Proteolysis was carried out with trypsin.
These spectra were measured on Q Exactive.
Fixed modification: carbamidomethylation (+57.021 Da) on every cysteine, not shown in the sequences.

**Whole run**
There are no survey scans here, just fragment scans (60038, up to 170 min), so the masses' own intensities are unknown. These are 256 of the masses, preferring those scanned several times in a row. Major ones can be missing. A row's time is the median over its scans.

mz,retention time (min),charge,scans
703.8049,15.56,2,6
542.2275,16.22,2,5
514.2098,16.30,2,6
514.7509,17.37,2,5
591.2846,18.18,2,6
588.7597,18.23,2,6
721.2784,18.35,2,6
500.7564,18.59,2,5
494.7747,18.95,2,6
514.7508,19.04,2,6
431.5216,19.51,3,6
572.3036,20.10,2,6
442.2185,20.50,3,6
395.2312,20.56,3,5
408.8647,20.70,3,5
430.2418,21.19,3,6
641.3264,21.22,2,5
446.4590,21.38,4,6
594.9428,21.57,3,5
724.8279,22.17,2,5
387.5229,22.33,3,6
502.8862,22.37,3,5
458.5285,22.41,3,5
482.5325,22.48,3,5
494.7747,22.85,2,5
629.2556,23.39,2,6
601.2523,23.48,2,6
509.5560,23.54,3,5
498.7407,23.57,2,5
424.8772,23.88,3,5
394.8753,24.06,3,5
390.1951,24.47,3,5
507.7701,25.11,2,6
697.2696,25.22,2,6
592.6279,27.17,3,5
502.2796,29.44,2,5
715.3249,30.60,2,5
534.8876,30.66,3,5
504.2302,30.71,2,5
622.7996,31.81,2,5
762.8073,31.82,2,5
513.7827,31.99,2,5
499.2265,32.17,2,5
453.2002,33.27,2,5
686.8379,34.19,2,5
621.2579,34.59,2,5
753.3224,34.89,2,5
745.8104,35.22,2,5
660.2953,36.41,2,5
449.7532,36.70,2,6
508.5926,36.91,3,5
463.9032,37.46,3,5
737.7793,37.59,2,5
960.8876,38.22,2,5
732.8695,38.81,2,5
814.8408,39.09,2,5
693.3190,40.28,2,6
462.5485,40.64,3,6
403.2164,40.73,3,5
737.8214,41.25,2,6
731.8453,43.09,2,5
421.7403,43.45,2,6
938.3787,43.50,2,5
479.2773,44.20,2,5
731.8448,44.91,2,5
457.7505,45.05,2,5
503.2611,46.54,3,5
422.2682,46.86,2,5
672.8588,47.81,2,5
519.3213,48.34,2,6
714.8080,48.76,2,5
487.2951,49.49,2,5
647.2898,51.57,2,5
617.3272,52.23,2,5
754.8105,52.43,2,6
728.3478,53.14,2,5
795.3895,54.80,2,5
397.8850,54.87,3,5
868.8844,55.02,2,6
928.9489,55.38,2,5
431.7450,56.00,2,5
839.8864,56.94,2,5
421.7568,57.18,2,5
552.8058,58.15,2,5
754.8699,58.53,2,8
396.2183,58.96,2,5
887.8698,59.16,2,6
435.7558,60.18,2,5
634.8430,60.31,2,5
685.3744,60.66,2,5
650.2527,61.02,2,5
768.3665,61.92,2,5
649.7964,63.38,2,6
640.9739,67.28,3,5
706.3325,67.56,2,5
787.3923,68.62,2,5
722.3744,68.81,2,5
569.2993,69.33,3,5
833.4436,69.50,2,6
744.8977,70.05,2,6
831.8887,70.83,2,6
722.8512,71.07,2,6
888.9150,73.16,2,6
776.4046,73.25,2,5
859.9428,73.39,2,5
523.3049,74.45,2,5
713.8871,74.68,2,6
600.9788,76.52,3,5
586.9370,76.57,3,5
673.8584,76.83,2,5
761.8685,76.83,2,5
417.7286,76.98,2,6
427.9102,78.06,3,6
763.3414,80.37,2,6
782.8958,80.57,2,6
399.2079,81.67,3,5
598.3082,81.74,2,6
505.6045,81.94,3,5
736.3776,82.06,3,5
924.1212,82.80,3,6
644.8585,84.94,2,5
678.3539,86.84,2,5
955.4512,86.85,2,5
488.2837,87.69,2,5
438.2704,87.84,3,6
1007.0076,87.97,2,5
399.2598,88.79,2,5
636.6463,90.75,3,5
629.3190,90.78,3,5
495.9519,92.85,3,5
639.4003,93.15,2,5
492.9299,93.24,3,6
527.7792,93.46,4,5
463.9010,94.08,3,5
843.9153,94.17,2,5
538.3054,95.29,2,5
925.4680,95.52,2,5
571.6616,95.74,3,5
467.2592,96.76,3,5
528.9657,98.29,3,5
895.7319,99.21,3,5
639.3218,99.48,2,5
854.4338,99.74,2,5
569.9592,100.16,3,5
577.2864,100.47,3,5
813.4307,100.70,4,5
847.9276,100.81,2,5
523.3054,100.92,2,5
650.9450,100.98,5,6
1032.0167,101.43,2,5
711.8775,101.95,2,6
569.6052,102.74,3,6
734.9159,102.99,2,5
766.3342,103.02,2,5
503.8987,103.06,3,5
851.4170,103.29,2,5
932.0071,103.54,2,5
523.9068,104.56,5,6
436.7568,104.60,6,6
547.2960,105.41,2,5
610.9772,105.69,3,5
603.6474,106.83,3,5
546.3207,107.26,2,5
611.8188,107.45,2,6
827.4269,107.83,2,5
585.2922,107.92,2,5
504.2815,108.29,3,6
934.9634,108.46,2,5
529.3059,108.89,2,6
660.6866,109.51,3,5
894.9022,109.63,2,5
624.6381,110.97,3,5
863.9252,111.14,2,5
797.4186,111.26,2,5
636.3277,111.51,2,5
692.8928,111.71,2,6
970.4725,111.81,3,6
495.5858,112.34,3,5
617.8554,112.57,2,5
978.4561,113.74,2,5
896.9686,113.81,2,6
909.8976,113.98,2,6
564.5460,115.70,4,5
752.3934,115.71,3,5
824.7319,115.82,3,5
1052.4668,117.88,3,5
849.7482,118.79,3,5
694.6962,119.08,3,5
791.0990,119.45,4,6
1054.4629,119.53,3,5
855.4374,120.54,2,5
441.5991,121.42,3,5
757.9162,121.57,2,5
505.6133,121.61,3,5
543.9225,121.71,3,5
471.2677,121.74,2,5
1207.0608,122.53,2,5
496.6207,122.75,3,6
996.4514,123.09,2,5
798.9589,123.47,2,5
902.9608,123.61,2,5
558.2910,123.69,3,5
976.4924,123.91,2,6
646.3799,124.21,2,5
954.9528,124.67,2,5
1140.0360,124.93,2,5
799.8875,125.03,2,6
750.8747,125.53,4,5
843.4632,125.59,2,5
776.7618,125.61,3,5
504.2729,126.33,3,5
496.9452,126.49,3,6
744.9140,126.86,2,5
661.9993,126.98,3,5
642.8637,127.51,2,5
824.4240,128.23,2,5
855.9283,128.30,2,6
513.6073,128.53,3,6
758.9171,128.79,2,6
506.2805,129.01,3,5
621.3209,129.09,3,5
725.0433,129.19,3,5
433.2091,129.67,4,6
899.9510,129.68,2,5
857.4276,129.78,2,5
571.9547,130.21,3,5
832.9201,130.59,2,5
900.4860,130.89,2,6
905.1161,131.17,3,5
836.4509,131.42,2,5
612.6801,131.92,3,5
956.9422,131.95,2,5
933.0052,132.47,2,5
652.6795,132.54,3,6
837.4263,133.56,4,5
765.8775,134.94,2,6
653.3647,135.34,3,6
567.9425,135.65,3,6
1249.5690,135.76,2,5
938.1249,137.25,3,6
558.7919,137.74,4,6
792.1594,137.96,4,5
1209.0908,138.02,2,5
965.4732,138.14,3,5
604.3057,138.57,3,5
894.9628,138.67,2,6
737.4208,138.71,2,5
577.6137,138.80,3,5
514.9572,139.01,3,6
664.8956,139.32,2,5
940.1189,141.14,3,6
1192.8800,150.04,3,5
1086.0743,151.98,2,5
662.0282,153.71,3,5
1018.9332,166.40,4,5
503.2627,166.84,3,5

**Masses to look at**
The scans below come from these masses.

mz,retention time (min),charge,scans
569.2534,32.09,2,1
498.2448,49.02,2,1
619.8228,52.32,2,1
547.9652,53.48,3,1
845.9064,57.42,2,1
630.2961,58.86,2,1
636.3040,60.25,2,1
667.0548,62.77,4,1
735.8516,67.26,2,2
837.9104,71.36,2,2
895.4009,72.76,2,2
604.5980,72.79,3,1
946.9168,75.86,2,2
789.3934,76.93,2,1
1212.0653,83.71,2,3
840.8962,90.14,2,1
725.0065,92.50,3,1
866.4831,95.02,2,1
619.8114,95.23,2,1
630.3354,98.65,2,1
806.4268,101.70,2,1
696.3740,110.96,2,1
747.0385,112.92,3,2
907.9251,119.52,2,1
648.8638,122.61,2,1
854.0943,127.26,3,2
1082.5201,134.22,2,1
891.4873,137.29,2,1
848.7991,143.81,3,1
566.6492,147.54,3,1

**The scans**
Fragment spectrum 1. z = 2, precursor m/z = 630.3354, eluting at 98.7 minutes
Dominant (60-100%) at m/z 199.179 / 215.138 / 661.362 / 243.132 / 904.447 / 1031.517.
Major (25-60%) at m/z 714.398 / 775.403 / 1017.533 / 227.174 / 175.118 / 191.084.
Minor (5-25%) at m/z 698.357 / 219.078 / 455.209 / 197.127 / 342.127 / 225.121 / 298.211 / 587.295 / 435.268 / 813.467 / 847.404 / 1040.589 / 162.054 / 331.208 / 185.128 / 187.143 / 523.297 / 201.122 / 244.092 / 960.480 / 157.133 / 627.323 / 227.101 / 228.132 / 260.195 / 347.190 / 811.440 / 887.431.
Annotated peaks: 175.118 is y1 +R, 435.268 is y3 +LF, 661.362 is y5 +PE, 775.403 is y6 +N, 904.447 is y7 +E, 1017.533 is y8 +I, 243.132 is b2 +EL, 225.121 is b2-H2O, 215.138 is a2, 199.179 is int. LI-CO, 227.101 is int. PE, 227.174 is int. LI, 244.092 is int. EN
First choice: ELIENPELFR
ID confidence: 0.99

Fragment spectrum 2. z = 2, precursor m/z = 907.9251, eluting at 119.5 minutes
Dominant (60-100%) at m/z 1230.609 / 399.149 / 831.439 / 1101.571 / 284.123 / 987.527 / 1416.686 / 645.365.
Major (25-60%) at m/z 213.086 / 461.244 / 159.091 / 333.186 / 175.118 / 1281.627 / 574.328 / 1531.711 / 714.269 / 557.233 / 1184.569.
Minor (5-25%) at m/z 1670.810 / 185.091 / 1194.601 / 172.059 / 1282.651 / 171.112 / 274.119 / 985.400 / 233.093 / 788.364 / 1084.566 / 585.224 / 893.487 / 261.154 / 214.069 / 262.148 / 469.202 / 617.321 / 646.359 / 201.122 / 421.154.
Annotated peaks: 175.118 is y1 +R, 262.148 is y2 +S, 333.186 is y3 +A, 461.244 is y4 +Q, 574.328 is y5 +L, 645.365 is y6 +A, 831.439 is y7 +W, 987.527 is y9 +GV, 1101.571 is y10 +N, 1230.609 is y11 +E, 1416.686 is y12 +W, 1531.711 is y13 +D, 213.086 is b2 +DP, 284.123 is b3 +A, 399.149 is b4 +D, 585.224 is b5 +W, 714.269 is b6 +E, 1084.566 is y10-NH3, 185.091 is a2, 557.233 is a5, 159.091 is imm. W
First choice: DPADWENGVWALQASR
ID confidence: 0.99

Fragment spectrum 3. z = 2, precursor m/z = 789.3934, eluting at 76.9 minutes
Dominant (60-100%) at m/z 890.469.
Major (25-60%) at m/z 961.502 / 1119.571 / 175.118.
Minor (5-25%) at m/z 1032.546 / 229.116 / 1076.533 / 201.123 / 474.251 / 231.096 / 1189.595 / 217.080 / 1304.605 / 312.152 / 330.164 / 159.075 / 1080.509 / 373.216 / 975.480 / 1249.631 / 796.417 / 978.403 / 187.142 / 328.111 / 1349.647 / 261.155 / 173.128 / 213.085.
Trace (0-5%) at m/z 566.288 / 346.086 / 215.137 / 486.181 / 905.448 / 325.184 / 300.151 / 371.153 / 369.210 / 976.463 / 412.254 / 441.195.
Annotated peaks: 175.118 is y1 +R, 566.288 is y4 +YID, 890.469 is y7 +PVQ, 961.502 is y8 +A, 1032.546 is y9 +A, 1119.571 is y10 +S, 1349.647 is y12 +TE, 229.116 is b2 +ID, 330.164 is b3 +T, 312.152 is b3-H2O, 441.195 is b4-H2O, 201.123 is a2, 159.075 is int. SA, 213.085 is int. TE-H2O, 217.080 is int. DT, 231.096 is int. TE, 325.184 is int. PVQ
First choice: IDTESAAPVQYIDR
ID confidence: 0.99

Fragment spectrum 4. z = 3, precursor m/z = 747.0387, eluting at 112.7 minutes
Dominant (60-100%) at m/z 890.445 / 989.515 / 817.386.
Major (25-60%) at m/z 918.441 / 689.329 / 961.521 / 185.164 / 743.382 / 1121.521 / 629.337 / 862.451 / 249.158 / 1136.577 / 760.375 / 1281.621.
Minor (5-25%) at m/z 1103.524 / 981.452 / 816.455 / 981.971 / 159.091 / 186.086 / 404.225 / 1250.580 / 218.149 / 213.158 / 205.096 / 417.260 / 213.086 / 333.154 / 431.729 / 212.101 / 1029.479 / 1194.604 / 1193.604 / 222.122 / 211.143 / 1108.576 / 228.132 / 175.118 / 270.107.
Annotated peaks: 218.149 is y2 +AK, 404.225 is y3 +W, 689.329 is y6 +GNN, 760.375 is y7 +A, 817.386 is y8 +G, 918.441 is y9 +T, 1103.524 is y11 +GQ, 1250.580 is y12 +F, 417.260 is b3 +LFR, 629.337 is b5 +PD, 743.382 is b6 +N, 890.445 is b7 +F, 989.515 is b8 +V, 1136.577 is b9 +F, 1193.604 is b10 +G, 1029.479 is y10-NH3, 981.452 is y18-NH3++, 862.451 is a7, 961.521 is a8, 186.086 is int. GQ, 205.096 is int. FG, 213.086 is int. PD, 333.154 is int. FGQ, 159.091 is imm. W, 1194.604 is b10 isotope
First choice: LFRPDNFVFGQTGAGNNWAK
ID confidence: 0.50
Other possibilities: IFRPDNFVFGQTGAGNNWAK (confidence 0.50)

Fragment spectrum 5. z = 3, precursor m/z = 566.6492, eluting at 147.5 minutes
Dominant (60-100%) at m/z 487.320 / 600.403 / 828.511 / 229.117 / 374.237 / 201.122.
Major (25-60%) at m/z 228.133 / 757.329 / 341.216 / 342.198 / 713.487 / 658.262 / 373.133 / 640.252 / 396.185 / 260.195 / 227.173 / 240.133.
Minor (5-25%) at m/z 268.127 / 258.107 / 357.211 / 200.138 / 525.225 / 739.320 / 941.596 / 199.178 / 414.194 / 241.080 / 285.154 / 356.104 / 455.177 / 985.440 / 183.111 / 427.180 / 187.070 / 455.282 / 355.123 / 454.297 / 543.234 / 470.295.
Annotated peaks: 260.195 is y2 +LK, 374.237 is y3 +N, 487.320 is y4 +L, 600.403 is y5 +L, 713.487 is y6 +I, 828.511 is y7 +D, 941.596 is y8 +I, 187.070 is b2 +EG, 414.194 is b4 +VQ, 543.234 is b5 +E, 658.262 is b6 +D, 757.329 is b7 +V, 985.440 is b9 +ID, 357.211 is y3-NH3, 470.295 is y4-NH3, 268.127 is b3-H2O, 396.185 is b4-H2O, 525.225 is b5-H2O, 640.252 is b6-H2O, 739.320 is b7-H2O, 199.178 is int. IL-CO, 200.138 is int. VQ-CO, 201.122 is int. ID-CO, 227.173 is int. IL, 228.133 is int. VQ, 229.117 is int. ID, 258.107 is int. QE, 285.154 is int. GVQ, 341.216 is int. LLN, 342.198 is int. IDI, 355.123 is int. QED-H2O, 373.133 is int. QED, 454.297 is int. ILLN, 455.282 is int. IDIL
First choice: EGVQEDVIDILLNLK
ID confidence: 0.99

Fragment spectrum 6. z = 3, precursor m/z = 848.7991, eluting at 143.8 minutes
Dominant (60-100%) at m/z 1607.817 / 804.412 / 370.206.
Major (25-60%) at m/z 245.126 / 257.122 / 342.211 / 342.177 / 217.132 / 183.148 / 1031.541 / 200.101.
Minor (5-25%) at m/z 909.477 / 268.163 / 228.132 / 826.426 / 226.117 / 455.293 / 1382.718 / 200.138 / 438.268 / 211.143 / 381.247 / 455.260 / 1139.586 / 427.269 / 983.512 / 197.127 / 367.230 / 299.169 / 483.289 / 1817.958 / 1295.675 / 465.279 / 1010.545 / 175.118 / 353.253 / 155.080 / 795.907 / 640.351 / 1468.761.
Annotated peaks: 175.118 is y1 +R, 640.351 is y5, 826.426 is y6 +W, 1010.545 is y8 +AI, 1139.586 is y9 +E, 1295.675 is y11 +GV, 1382.718 is y12 +S, 1607.817 is y14 +PQ, 804.412 is y14++, 1817.958 is y16 +PI, 909.477 is y16++, 1031.541 is y18++ +PF, 200.101 is b3 +GAA, 370.206 is b5 +IG, 483.289 is b6 +I, 795.907 is y14-NH3++, 465.279 is b6-H2O, 342.211 is a5, 455.293 is a6, 183.148 is int. IP-CO, 211.143 is int. IP, 217.132 is int. PF-CO, 226.117 is int. PQ, 245.126 is int. PF, 268.163 is int. GIP, 342.177 is int. PFP, 381.247 is int. IGIP, 455.260 is int. IPFP
First choice: GAAIGIPFPIPQSGVEAIWNHTLR
ID confidence: 0.98

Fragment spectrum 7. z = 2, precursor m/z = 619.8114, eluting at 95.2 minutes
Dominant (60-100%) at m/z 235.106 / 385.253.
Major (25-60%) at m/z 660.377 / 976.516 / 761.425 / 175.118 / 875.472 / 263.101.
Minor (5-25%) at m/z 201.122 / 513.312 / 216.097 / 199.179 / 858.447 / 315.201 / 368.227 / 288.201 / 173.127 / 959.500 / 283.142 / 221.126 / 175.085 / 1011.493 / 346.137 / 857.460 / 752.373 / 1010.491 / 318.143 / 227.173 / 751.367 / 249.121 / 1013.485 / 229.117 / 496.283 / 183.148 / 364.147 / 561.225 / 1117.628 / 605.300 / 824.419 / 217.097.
Annotated peaks: 175.118 is y1 +R, 288.201 is y2 +L, 385.253 is y3 +P, 513.312 is y4 +Q, 660.377 is y5 +F, 761.425 is y6 +T, 875.472 is y7 +N, 976.516 is y8 +T, 263.101 is b2 +DF, 364.147 is b3 +T, 368.227 is y3-NH3, 496.283 is y4-NH3, 857.460 is y7-H2O, 858.447 is y7-NH3, 346.137 is b3-H2O, 561.225 is b5-H2O, 235.106 is a2, 216.097 is int. TN, 221.126 is int. FT-CO, 249.121 is int. FT
First choice: DFTNTFQPLR
ID confidence: 0.99

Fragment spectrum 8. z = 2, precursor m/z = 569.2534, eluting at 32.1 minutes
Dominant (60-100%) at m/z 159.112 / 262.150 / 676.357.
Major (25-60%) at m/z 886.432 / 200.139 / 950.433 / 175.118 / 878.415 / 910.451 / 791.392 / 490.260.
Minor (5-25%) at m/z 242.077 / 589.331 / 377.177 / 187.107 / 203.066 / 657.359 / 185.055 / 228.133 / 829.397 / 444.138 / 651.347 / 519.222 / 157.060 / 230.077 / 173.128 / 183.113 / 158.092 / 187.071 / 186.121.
Annotated peaks: 175.118 is y1 +R, 262.150 is y2 +S, 377.177 is y3 +D, 490.260 is y4 +I, 589.331 is y5 +V, 676.357 is y6 +S, 791.392 is y7 +D, 878.415 is y8 +S, 158.092 is y1-NH3, 242.077 is b3-H2O, 444.138 is b5-H2O, 159.112 is int. SV-CO, 185.055 is int. SD-H2O, 187.107 is int. SV, 203.066 is int. SD
First choice: GSDSDSVIDSR
ID confidence: 0.99

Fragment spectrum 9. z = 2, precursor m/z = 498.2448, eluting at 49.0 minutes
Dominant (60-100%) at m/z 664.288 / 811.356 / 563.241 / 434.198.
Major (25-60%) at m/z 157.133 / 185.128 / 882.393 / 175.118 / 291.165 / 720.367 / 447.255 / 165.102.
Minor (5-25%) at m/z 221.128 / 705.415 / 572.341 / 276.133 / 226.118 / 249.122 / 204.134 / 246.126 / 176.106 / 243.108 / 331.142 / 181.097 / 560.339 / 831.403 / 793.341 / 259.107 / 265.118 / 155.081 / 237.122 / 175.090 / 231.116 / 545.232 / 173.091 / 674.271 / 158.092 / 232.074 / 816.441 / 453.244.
Annotated peaks: 175.118 is y1 +R, 434.198 is y4 +GSD, 563.241 is y5 +E, 664.288 is y6 +T, 811.356 is y7 +F, 882.393 is y8 +A, 185.128 is b2 +LA, 158.092 is y1-NH3, 545.232 is y5-H2O, 793.341 is y7-H2O, 157.133 is a2, 221.128 is int. FT-CO, 249.122 is int. FT
First choice: LAFTEGSDR
ID confidence: 0.99

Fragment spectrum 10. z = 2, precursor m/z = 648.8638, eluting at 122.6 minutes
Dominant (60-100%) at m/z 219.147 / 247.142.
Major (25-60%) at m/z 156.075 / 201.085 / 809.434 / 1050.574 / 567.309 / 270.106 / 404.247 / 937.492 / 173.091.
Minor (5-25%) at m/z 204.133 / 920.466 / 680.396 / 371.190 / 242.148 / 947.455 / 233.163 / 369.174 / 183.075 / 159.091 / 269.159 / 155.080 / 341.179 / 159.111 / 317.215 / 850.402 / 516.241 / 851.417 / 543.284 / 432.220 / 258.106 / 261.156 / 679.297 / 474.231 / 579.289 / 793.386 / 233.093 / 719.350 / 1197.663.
Annotated peaks: 204.133 is y2 +GK, 317.215 is y3 +L, 404.247 is y4 +S, 567.309 is y5 +Y, 680.396 is y6 +I, 809.434 is y7 +E, 937.492 is y8 +Q, 1050.574 is y9 +L, 247.142 is b2 +VF, 920.466 is y8-NH3, 219.147 is a2, 233.163 is int. FL-CO, 242.148 is int. LQ, 258.106 is int. QE, 261.156 is int. FL, 371.190 is int. LQE
First choice: VFLQEIYSLGK
ID confidence: 0.99

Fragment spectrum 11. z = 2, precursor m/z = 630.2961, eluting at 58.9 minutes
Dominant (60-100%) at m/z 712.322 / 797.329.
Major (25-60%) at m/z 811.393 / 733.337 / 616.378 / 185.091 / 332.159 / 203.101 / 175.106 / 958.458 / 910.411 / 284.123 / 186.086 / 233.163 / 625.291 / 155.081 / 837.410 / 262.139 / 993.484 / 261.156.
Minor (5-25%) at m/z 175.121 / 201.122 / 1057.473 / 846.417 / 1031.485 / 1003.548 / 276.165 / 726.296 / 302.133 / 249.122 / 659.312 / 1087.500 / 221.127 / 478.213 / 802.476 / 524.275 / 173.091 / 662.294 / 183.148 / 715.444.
Annotated peaks: 175.121 is y1 +R, 276.165 is y2 +T, 625.291 is y5 +GYE, 712.322 is y6 +S, 811.393 is y7 +V, 958.458 is y8 +F, 1087.500 is y9 +E, 173.091 is b2 +AT, 302.133 is b3 +E, 155.081 is b2-H2O, 284.123 is b3-H2O
First choice: ATEFVSGYETR
ID confidence: 0.99

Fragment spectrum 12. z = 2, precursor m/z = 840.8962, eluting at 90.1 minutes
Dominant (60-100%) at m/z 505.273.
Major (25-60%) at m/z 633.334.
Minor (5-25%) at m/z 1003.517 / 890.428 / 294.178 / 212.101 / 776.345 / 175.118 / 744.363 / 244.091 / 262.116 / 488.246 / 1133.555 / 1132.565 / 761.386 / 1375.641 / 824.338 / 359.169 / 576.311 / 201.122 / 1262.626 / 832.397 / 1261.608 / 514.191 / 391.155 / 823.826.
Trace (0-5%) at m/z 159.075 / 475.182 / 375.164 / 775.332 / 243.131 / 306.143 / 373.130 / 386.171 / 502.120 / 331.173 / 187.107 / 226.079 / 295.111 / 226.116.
Annotated peaks: 294.178 is y2 +FK, 505.273 is y4 +PN, 576.311 is y5 +A, 633.334 is y6 +G, 761.386 is y7 +Q, 890.428 is y8 +E, 1003.517 is y9 +L, 1132.565 is y10 +E, 1261.608 is y11 +E, 1375.641 is y12 +N, 159.075 is b2 +SA, 306.143 is b3 +F, 488.246 is y4-NH3, 744.363 is y7-NH3, 212.101 is int. PN, 226.079 is int. NE-H2O, 226.116 is int. GAP, 243.131 is int. EL, 244.091 is int. NE, 262.116 is int. FN, 359.169 is int. PNF, 373.130 is int. NEE
First choice: SAFNEELEQGAPNFK
ID confidence: 0.99

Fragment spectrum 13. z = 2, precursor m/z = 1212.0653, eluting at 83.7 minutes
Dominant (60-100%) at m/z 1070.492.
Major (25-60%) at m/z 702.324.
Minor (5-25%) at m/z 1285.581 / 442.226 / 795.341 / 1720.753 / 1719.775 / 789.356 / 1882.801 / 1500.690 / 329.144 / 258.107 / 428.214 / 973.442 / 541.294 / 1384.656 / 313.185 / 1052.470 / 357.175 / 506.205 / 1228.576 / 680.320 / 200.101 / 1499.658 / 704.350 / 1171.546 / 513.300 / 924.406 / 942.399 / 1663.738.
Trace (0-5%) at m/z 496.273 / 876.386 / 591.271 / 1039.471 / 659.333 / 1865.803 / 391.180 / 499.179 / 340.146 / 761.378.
Annotated peaks: 391.180 is y3 +DEK, 506.205 is y4 +D, 702.324 is y6 +PV, 789.356 is y7 +S, 876.386 is y8 +S, 973.442 is y9 +P, 1070.492 is y10 +P, 1171.546 is y11 +T, 1228.576 is y12 +G, 1285.581 is y13 +G, 1384.656 is y14 +V, 1499.658 is y15 +D, 1719.775 is y17 +GY, 1882.801 is y18 +Y, 313.185 is b3 +IAQ, 442.226 is b4 +E, 541.294 is b5 +V, 704.350 is b6 +Y, 761.378 is b7 +G, 1039.471 is b9 +YD, 1052.470 is y10-H2O, 1865.803 is y18-NH3, 513.300 is a5, 200.101 is int. AQ, 258.107 is int. QE, 329.144 is int. AQE, 357.175 is int. QEV, 428.214 is int. AQEV, 499.179 is int. YGYD
First choice: IAQEVYGYDVGGTPPSSPVDDEK
ID confidence: 0.99

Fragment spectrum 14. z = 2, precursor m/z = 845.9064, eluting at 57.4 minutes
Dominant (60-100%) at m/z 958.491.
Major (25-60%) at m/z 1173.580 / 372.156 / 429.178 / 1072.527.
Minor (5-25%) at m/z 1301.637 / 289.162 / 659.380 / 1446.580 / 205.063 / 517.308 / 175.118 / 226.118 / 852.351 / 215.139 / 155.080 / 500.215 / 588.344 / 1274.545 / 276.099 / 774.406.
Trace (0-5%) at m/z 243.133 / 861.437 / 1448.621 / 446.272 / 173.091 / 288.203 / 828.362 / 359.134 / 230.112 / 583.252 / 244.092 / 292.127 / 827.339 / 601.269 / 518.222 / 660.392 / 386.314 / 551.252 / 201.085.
Annotated peaks: 175.118 is y1 +R, 288.203 is y2 +L, 446.272 is y4 +GT, 517.308 is y5 +A, 588.344 is y6 +A, 659.380 is y7 +A, 774.406 is y8 +D, 861.437 is y9 +S, 958.491 is y10 +P, 1072.527 is y11 +N, 1173.580 is y12 +T, 1301.637 is y14 +GA, 243.133 is b2 +EI, 518.222 is b5 +M[Oxidation]GA, 372.156 is b3-H2O, 429.178 is b4-H2O, 500.215 is b5-H2O, 215.139 is a2, 155.080 is int. AT-H2O, 173.091 is int. AT, 205.063 is int. M[Oxidation]G, 230.112 is int. GAT, 276.099 is int. M[Oxidation]GA
First choice: EIM[Oxidation]GATNPSDAAAGTLR
ID confidence: 0.99

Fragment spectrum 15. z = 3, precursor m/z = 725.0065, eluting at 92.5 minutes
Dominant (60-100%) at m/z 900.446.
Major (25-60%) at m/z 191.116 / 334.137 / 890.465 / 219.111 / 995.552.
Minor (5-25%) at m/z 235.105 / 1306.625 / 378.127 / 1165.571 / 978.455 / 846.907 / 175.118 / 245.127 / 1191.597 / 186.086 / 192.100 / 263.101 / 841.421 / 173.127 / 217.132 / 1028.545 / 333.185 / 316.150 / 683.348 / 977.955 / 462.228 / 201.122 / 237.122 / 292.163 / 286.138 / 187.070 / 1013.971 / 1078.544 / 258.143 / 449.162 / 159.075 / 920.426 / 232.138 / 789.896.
Annotated peaks: 175.118 is y1 +R, 333.185 is y3 +AS, 462.228 is y4 +E, 900.446 is y8, 1028.545 is y9 +K, 1191.597 is y10 +Y, 1306.625 is y11 +D, 846.907 is y15++, 977.955 is y17++ +DF, 219.111 is b2 +FA, 334.137 is b3 +D, 191.116 is a2, 159.075 is int. AS, 173.127 is int. SI-CO, 187.070 is int. AD, 201.122 is int. SI, 235.105 is int. DF-CO, 263.101 is int. DF, 292.163 is int. YK, 316.150 is int. SID, 378.127 is int. DFD, 449.162 is int. ADFD, 978.455 is y17++ isotope
First choice: FADFDASIDYKPNNIEASR
ID confidence: 0.90

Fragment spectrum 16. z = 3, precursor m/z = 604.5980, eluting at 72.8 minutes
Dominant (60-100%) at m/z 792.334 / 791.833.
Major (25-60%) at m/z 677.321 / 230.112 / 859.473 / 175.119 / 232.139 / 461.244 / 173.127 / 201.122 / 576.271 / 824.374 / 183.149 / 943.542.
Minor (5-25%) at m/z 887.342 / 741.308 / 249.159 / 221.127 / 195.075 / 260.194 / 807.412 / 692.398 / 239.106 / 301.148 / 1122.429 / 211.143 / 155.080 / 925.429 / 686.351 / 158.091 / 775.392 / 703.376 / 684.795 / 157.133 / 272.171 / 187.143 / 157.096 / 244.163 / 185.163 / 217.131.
Annotated peaks: 175.119 is y1 +R, 232.139 is y2 +G, 461.244 is y4 +TQ, 576.271 is y5 +D, 677.321 is y6 +T, 824.374 is y7 +F, 925.429 is y8 +T, 741.308 is y13++, 791.833 is y14++ +T, 230.112 is b2 +TQ, 887.342 is b8, 158.091 is y1-NH3, 792.334 is y14++ isotope
First choice: TQTNASFDTFTDTQGR with a sodium ion in place of a proton (+21.982 Da); the site is not settled
ID confidence: 0.90

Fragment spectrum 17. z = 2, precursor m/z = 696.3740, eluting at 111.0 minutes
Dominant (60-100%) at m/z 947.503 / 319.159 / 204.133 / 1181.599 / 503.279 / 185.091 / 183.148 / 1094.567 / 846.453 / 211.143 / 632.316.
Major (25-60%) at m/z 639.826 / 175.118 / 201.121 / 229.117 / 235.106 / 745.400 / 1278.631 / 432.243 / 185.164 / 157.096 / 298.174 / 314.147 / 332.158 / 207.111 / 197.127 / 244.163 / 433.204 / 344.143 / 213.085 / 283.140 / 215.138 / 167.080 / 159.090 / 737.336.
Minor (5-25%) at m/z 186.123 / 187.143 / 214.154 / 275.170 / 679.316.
Annotated peaks: 204.133 is y2 +GK, 319.159 is y3 +D, 432.243 is y4 +I, 503.279 is y5 +A, 632.316 is y6 +E, 745.400 is y7 +I, 846.453 is y8 +T, 947.503 is y9 +T, 1094.567 is y10 +F, 1181.599 is y11 +S, 639.826 is y12++ +P, 211.143 is b2 +LP, 298.174 is b3 +S, 186.123 is y2-H2O, 183.148 is a2, 157.096 is int. PS-CO, 167.080 is int. PS-H2O, 185.091 is int. PS, 187.143 is int. TI-CO, 197.127 is int. TI-H2O, 201.121 is int. ID-CO, 207.111 is int. SF-CO, 215.138 is int. TI, 229.117 is int. ID, 235.106 is int. SF, 314.147 is int. PSF-H2O, 332.158 is int. PSF, 433.204 is int. PSFT
First choice: LPSFTTIEAIDGK
ID confidence: 0.99

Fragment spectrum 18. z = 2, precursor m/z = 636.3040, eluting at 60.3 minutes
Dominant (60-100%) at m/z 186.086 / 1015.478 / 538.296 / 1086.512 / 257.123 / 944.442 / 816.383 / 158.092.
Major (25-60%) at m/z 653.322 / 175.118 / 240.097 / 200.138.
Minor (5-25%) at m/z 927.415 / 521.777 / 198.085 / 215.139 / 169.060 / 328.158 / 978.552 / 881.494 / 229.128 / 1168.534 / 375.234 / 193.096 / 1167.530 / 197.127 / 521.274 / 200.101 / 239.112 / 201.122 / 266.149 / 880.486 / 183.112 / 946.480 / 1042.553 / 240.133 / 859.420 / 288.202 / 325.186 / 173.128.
Annotated peaks: 175.118 is y1 +R, 288.202 is y2 +L, 375.234 is y3 +S, 538.296 is y4 +Y, 653.322 is y5 +D, 816.383 is y6 +Y, 944.442 is y7 +Q, 1015.478 is y8 +A, 1086.512 is y9 +A, 186.086 is b2 +NA, 257.123 is b3 +A, 328.158 is b4 +A, 521.274 is y4-NH3, 927.415 is y7-NH3, 169.060 is b2-NH3, 239.112 is b3-H2O, 240.097 is b3-NH3, 158.092 is a2, 229.128 is a3, 173.128 is int. SL-CO, 183.112 is int. SL-H2O, 200.101 is int. AQ, 201.122 is int. SL
First choice: NAAAQYDYSLR
ID confidence: 0.99

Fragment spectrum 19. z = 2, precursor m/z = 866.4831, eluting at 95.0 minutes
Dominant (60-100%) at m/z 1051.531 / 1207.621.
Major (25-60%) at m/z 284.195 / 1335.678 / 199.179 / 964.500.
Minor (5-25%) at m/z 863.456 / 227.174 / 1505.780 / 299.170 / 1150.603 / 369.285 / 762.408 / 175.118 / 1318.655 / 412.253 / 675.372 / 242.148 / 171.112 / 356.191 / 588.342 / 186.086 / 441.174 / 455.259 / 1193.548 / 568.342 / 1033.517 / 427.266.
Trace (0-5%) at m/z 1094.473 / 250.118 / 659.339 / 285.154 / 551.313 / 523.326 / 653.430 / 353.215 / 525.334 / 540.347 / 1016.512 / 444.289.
Annotated peaks: 175.118 is y1 +R, 444.289 is y4 +GLV, 588.342 is y6 +GS, 675.372 is y7 +S, 762.408 is y8 +S, 863.456 is y9 +T, 964.500 is y10 +T, 1051.531 is y11 +S, 1150.603 is y12 +V, 1207.621 is y13 +G, 1335.678 is y14 +Q, 1505.780 is y16 +GL, 227.174 is b2 +LI, 284.195 is b3 +G, 525.334 is b5 +LQ, 427.266 is y4-NH3, 1033.517 is y11-H2O, 1318.655 is y14-NH3, 659.339 is y14-H2O++, 199.179 is a2, 171.112 is int. IG, 186.086 is int. QG, 242.148 is int. LQ, 285.154 is int. QGV, 299.170 is int. GLQ, 356.191 is int. GLQG, 412.253 is int. IGLQ
First choice: LIGLQGVSTTSSGSGLVR
ID confidence: 0.99

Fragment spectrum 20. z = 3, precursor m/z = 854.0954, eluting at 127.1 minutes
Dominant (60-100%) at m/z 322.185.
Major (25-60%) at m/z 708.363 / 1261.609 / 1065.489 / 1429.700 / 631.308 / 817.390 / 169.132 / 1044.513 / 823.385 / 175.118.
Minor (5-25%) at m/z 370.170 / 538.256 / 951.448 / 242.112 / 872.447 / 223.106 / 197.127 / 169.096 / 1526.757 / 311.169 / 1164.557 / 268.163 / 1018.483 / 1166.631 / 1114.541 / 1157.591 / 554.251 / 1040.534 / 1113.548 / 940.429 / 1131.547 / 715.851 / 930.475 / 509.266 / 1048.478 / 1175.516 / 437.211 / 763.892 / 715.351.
Annotated peaks: 175.118 is y1 +R, 322.185 is y2 +F, 437.211 is y3 +D, 538.256 is y4 +T, 708.363 is y6 +GI, 823.385 is y7 +D, 951.448 is y8 +Q, 1065.489 is y9 +N, 1164.557 is y10 +V, 1261.609 is y11 +P, 631.308 is y11++, 1429.700 is y13 +PA, 715.351 is y13++, 1018.483 is b11, 242.112 is b3-H2O, 509.266 is b6-H2O, 1113.548 is b12-H2O, 169.096 is int. PA, 169.132 is int. PV-CO, 197.127 is int. PV, 268.163 is int. PGI, 311.169 is int. PVN, 554.251 is int. PVNQD, 715.851 is y13++ isotope
First choice: GTTPGIFSAEGLPAPVNQDGITDFR
ID confidence: 0.99

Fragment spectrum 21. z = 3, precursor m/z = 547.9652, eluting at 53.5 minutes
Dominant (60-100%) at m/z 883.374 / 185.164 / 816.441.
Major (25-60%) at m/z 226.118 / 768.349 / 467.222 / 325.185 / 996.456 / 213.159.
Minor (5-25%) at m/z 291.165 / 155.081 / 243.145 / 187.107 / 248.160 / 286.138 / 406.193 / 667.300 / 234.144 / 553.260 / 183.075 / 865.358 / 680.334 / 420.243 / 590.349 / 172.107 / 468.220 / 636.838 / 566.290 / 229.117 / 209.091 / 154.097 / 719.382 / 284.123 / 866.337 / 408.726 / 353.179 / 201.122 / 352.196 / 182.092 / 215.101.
Annotated peaks: 248.160 is y2 +TK, 420.243 is y4 +TA, 590.349 is y6 +GI, 719.382 is y7 +E, 816.441 is y8 +P, 408.726 is y8++, 636.838 is y12++, 182.092 is b2-H2O, 183.075 is b2-NH3, 352.196 is b4-H2O, 353.179 is b4-NH3, 467.222 is b5-H2O, 566.290 is b6-H2O, 680.334 is b7-H2O, 172.107 is a2, 284.123 is int. PEG, 286.138 is int. GID
First choice: QAGIDVNKPEGITATK
ID confidence: 0.90

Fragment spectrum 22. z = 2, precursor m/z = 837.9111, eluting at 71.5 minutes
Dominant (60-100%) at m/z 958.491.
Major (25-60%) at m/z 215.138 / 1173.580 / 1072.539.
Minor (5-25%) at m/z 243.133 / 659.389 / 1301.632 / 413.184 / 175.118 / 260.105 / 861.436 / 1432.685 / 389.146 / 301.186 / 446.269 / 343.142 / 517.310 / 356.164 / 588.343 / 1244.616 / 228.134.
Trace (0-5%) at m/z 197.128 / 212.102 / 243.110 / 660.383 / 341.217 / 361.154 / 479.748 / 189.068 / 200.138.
Against scan 14, the neutral mass is about 15.99 Da lighter. The peaks in common include scan 14's y4, y5, y6, y9, y10, y11, y12 and y14.
Annotated peaks: 175.118 is y1 +R, 446.269 is y4 +GTL, 517.310 is y5 +A, 588.343 is y6 +A, 861.436 is y9 +SDA, 958.491 is y10 +P, 479.748 is y10++, 1072.539 is y11 +N, 1173.580 is y12 +T, 1244.616 is y13 +A, 1301.632 is y14 +G, 1432.685 is y15 +M, 243.133 is b2 +EI, 356.164 is b3-H2O, 413.184 is b4-H2O, 215.138 is a2, 189.068 is int. MG, 212.102 is int. NP, 260.105 is int. MGA, 361.154 is int. MGAT
First choice: EIMGATNPSDAAAGTLR
ID confidence: 0.99

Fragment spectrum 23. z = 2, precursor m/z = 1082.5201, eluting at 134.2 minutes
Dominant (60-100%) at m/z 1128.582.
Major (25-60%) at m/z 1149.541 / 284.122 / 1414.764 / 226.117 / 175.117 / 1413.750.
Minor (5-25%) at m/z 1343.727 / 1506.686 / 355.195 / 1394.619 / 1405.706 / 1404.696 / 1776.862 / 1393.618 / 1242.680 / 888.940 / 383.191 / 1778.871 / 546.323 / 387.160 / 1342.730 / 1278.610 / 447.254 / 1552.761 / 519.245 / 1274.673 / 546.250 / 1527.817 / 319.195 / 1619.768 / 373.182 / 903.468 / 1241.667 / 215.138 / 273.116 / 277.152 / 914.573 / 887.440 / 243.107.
Annotated peaks: 319.195 is y3 +TAK, 447.254 is y4 +Q, 546.323 is y5 +V, 1404.696 is y13, 1776.862 is y16 +PQF, 888.940 is y16++, 273.116 is b3 +SGQ, 387.160 is b4 +N, 1405.706 is y13 isotope
First choice: SGQNPQFMDDELAAIVQTAK with an M+1 precursor
ID confidence: 0.90

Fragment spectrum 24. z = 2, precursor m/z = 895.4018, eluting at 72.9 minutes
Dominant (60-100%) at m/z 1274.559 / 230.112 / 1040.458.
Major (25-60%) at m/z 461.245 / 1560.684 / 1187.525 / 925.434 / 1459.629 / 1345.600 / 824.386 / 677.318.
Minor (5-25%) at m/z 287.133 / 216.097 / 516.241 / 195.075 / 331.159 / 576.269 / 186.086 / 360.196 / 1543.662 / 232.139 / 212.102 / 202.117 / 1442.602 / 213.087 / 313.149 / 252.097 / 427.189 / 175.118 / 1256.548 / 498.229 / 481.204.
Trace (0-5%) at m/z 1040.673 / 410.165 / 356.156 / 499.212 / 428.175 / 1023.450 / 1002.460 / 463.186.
Compared with scan 16, this peptide measures about 21.98 Da lighter. Recurring here: that scan's b2, y1, y2, y4, y5, y6, y7 and y8.
Annotated peaks: 175.118 is y1 +R, 232.139 is y2 +G, 360.196 is y3 +Q, 461.245 is y4 +T, 576.269 is y5 +D, 677.318 is y6 +T, 824.386 is y7 +F, 925.434 is y8 +T, 1040.458 is y9 +D, 1187.525 is y10 +F, 1274.559 is y11 +S, 1345.600 is y12 +A, 1459.629 is y13 +N, 1560.684 is y14 +T, 230.112 is b2 +TQ, 331.159 is b3 +T, 516.241 is b5 +NA, 1256.548 is y11-H2O, 1442.602 is y13-NH3, 1543.662 is y14-NH3, 212.102 is b2-H2O, 213.087 is b2-NH3, 313.149 is b3-H2O, 427.189 is b4-H2O, 428.175 is b4-NH3, 498.229 is b5-H2O, 499.212 is b5-NH3, 202.117 is a2, 186.086 is int. NA, 216.097 is int. TN, 287.133 is int. TNA
First choice: TQTNASFDTFTDTQGR
ID confidence: 0.99

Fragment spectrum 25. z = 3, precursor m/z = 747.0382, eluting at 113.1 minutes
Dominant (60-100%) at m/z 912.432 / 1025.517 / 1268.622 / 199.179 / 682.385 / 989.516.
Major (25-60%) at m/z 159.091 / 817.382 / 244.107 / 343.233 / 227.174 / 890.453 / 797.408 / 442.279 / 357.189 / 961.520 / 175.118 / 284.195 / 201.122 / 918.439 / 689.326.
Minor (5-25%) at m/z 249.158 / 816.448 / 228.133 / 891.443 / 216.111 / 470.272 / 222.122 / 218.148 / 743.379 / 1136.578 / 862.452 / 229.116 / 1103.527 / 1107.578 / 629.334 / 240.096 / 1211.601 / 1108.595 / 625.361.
Annotated peaks: 218.148 is y2 +AK, 689.326 is y6, 817.382 is y8 +GA, 918.439 is y9 +T, 1103.527 is y11 +GQ, 629.334 is b5, 743.379 is b6 +N, 890.453 is b7 +F, 989.516 is b8 +V, 1136.578 is b9 +F, 201.122 is y2-NH3, 862.452 is a7, 961.520 is a8, 159.091 is imm. W
First choice: LFRPDNFVFGQTGAGNNWAK
ID confidence: 0.45
Other possibilities: IFRPDNFVFGQTGAGNNWAK (confidence 0.45)

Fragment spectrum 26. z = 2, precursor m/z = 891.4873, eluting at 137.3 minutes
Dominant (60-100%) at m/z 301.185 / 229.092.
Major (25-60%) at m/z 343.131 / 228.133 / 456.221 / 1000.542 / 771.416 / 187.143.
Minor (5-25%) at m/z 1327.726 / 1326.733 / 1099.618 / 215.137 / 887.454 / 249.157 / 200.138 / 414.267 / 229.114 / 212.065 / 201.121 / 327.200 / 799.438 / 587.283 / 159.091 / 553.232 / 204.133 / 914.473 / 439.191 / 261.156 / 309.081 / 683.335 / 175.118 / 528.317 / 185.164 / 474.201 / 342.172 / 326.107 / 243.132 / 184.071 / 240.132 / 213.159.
Annotated peaks: 204.133 is y2 +GK, 301.185 is y3 +P, 414.267 is y4 +L, 528.317 is y5 +N, 887.454 is y8 +MDI, 1000.542 is y9 +I, 1099.618 is y10 +V, 1326.733 is y12 +NL, 229.092 is b2 +NN, 343.131 is b3 +N, 456.221 is b4 +I, 683.335 is b6 +NL, 212.065 is b2-NH3, 326.107 is b3-NH3, 439.191 is b4-NH3, 553.232 is b5-NH3, 185.164 is int. LV-CO, 200.138 is int. NI-CO, 213.159 is int. LV, 228.133 is int. NI, 327.200 is int. NLV, 342.172 is int. NNI, 474.201 is int. MDIN, 1327.726 is y12 isotope
First choice: NNNINLVIMDINLPGK
ID confidence: 0.90

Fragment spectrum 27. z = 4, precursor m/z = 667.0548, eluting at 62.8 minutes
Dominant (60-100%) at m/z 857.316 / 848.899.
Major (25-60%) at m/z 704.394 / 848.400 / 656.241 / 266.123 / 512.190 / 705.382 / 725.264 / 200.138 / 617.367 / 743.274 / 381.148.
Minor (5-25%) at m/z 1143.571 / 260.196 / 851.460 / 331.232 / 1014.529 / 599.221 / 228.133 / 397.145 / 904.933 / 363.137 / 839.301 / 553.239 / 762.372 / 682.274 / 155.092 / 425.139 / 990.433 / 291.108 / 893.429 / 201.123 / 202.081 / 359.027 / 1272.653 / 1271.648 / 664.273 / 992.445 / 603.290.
Annotated peaks: 260.196 is y2 +LK, 331.232 is y3 +A, 617.367 is y6 +GTQ, 704.394 is y7 +S, 851.460 is y8 +F, 1014.529 is y9 +Y, 1143.571 is y10 +E, 1271.648 is y11 +K, 762.372 is y13++ +DH, 848.400 is y15++ +GD, 904.933 is y16++ +I, 266.123 is b2 +HQ, 381.148 is b3 +D, 512.190 is b4 +M, 599.221 is b5 +S, 656.241 is b6 +G, 743.274 is b7 +S, 857.316 is b8 +N, 363.137 is b3-H2O, 291.108 is b5-H2O++, 725.264 is b7-H2O, 839.301 is b8-H2O, 200.138 is int. NI-CO, 202.081 is int. SN, 228.133 is int. NI, 425.139 is int. GDDH, 848.899 is y15++ isotope, 1272.653 is y11 isotope
First choice: HQDMSGSNIGDDHKEYFSGTQALK
ID confidence: 0.99

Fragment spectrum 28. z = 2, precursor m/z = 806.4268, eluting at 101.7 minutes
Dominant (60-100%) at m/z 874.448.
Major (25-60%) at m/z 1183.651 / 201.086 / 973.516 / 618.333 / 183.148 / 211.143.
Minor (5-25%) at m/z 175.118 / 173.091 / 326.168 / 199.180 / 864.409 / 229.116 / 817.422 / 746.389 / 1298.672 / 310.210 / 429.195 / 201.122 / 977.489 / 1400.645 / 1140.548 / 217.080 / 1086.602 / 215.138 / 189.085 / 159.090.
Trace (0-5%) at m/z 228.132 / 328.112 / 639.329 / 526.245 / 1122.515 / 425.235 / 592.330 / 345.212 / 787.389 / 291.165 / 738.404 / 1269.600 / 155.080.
Annotated peaks: 175.118 is y1 +R, 618.333 is y5, 746.389 is y6 +Q, 817.422 is y7 +A, 874.448 is y8 +G, 973.516 is y9 +V, 1086.602 is y10 +L, 1183.651 is y11 +P, 592.330 is y11++, 1298.672 is y12 +D, 201.086 is b2 +AE, 429.195 is b4 +ID, 526.245 is b5 +P, 639.329 is b6 +L, 738.404 is b7 +V, 977.489 is b10-NH3, 173.091 is a2, 183.148 is int. PL-CO, 201.122 is int. ID-CO, 211.143 is int. PL, 228.132 is int. VGA, 229.116 is int. ID, 310.210 is int. PLV, 326.168 is int. IDP, 425.235 is int. DPLV
First choice: AEIDPLVGAQPFQAR
ID confidence: 0.99

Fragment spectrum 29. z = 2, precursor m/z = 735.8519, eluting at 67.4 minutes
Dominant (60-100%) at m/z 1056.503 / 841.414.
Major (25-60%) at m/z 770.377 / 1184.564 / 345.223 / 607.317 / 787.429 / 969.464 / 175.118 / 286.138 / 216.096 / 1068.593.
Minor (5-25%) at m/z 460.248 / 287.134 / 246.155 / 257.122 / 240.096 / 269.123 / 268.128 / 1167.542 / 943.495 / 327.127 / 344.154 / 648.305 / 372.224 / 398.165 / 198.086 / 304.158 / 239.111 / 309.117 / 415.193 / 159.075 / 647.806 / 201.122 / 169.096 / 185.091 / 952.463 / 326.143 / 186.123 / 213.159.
Annotated peaks: 175.118 is y1 +R, 246.155 is y2 +A, 345.223 is y3 +V, 460.248 is y4 +D, 607.317 is y5 +F, 770.377 is y6 +Y, 841.414 is y7 +A, 969.464 is y8 +Q, 1056.503 is y9 +S, 1184.564 is y10 +Q, 159.075 is b2 +AS, 287.134 is b3 +Q, 415.193 is b4 +Q, 1167.542 is y10-NH3, 647.806 is y11-H2O++, 648.305 is y11-NH3++, 269.123 is b3-H2O, 398.165 is b4-NH3, 198.086 is int. SQ-H2O, 216.096 is int. SQ, 257.122 is int. QQ, 286.138 is int. DVA, 326.143 is int. SQQ-H2O, 344.154 is int. SQQ
First choice: ASQQSQAYFDVAR
ID confidence: 0.99

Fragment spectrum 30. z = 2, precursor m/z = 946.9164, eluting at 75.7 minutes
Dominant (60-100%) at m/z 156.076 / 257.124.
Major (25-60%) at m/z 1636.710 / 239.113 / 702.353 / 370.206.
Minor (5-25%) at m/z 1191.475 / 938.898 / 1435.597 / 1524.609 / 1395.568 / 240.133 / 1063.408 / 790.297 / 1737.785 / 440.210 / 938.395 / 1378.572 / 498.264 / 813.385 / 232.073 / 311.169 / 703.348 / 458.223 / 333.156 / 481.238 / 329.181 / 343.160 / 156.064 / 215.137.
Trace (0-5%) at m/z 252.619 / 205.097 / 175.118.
Annotated peaks: 156.076 is y1 +H, 257.124 is y2 +T, 370.206 is y3 +I, 498.264 is y4 +Q, 702.353 is y6 +GF, 1378.572 is y11, 1435.597 is y12 +G, 329.181 is b3 +KEA, 458.223 is b4 +E, 790.297 is b7 +GCD, 1063.408 is b9 +CL, 1191.475 is b10 +Q, 1395.568 is b12 +GF, 1636.710 is b14 +QI, 239.113 is y2-H2O, 481.238 is y4-NH3, 813.385 is y7-NH3, 240.133 is b2-H2O, 311.169 is b3-H2O, 440.210 is b4-H2O, 938.395 is p-NH3++, 205.097 is int. GF, 215.137 is int. IT, 333.156 is int. QGF
First choice: KEAEGCDCLQGFQITH
ID confidence: 0.99

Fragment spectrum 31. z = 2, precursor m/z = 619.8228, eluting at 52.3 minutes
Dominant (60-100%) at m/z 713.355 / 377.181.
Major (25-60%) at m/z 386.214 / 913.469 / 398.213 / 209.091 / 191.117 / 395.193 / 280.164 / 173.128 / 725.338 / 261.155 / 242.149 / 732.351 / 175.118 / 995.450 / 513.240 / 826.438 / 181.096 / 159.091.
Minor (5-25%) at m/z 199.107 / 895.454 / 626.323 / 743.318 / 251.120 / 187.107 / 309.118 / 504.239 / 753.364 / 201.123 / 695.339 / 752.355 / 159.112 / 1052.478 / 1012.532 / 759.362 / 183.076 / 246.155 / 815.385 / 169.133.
Annotated peaks: 261.155 is y2 +NK, 398.213 is y3 +H, 513.240 is y4 +D, 626.323 is y5 +L, 713.355 is y6 +S, 826.438 is y7 +L, 913.469 is y8 +S, 1012.532 is y9 +V, 695.339 is y6-H2O, 895.454 is y8-H2O, 209.091 is b2-H2O, 395.193 is b4-H2O, 199.107 is a2
First choice: EPVSLSLDHNK
ID confidence: 0.99

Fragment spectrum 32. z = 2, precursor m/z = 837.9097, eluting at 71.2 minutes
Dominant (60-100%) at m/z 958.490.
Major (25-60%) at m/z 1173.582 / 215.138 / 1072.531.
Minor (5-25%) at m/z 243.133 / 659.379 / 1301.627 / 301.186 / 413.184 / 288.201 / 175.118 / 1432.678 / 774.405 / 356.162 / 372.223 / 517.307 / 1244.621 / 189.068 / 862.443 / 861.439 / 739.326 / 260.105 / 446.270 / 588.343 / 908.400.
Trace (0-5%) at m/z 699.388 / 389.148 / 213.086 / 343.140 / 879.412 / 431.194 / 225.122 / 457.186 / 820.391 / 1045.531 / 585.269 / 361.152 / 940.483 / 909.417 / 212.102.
The same precursor as scan 22 and at about the same time. Recurring here: that scan's y6, y9, y10, y11, y12, y13, y14 and y15.
Annotated peaks: 175.118 is y1 +R, 288.201 is y2 +L, 446.270 is y4 +GT, 517.307 is y5 +A, 588.343 is y6 +A, 659.379 is y7 +A, 774.405 is y8 +D, 861.439 is y9 +S, 958.490 is y10 +P, 1072.531 is y11 +N, 1173.582 is y12 +T, 1244.621 is y13 +A, 1301.627 is y14 +G, 1432.678 is y15 +M, 243.133 is b2 +EI, 431.194 is b4 +MG, 372.223 is y3-NH3, 940.483 is y10-H2O, 225.122 is b2-H2O, 356.162 is b3-H2O, 413.184 is b4-H2O, 585.269 is b6-H2O, 215.138 is a2, 189.068 is int. MG, 212.102 is int. NP, 260.105 is int. MGA, 361.152 is int. MGAT, 862.443 is y9 isotope
First choice: EIMGATNPSDAAAGTLR
ID confidence: 0.99

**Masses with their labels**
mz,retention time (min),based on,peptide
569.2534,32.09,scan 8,GSDSDSVIDSR
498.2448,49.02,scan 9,LAFTEGSDR
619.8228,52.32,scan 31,EPVSLSLDHNK
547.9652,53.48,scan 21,QAGIDVNKPEGITATK
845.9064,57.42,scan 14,EIM[Oxidation]GATNPSDAAAGTLR
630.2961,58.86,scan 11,ATEFVSGYETR
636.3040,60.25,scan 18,NAAAQYDYSLR
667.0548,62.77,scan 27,HQDMSGSNIGDDHKEYFSGTQALK
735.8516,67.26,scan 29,ASQQSQAYFDVAR
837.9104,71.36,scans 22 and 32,EIMGATNPSDAAAGTLR
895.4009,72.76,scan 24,TQTNASFDTFTDTQGR
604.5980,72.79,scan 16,TQTNASFDTFTDTQGR with a sodium ion in place of a proton (+21.982 Da); the site is not settled
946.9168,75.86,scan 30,KEAEGCDCLQGFQITH
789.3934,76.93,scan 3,IDTESAAPVQYIDR
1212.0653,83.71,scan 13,IAQEVYGYDVGGTPPSSPVDDEK
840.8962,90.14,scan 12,SAFNEELEQGAPNFK
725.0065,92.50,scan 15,FADFDASIDYKPNNIEASR
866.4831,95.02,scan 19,LIGLQGVSTTSSGSGLVR
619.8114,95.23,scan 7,DFTNTFQPLR
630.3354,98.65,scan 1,ELIENPELFR
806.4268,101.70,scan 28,AEIDPLVGAQPFQAR
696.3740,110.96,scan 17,LPSFTTIEAIDGK
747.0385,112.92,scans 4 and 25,LFRPDNFVFGQTGAGNNWAK (I or L uncertain)
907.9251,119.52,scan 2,DPADWENGVWALQASR
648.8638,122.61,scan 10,VFLQEIYSLGK
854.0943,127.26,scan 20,GTTPGIFSAEGLPAPVNQDGITDFR
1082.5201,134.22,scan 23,SGQNPQFMDDELAAIVQTAK with an M+1 precursor
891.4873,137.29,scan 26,NNNINLVIMDINLPGK
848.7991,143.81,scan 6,GAAIGIPFPIPQSGVEAIWNHTLR
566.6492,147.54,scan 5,EGVQEDVIDILLNLK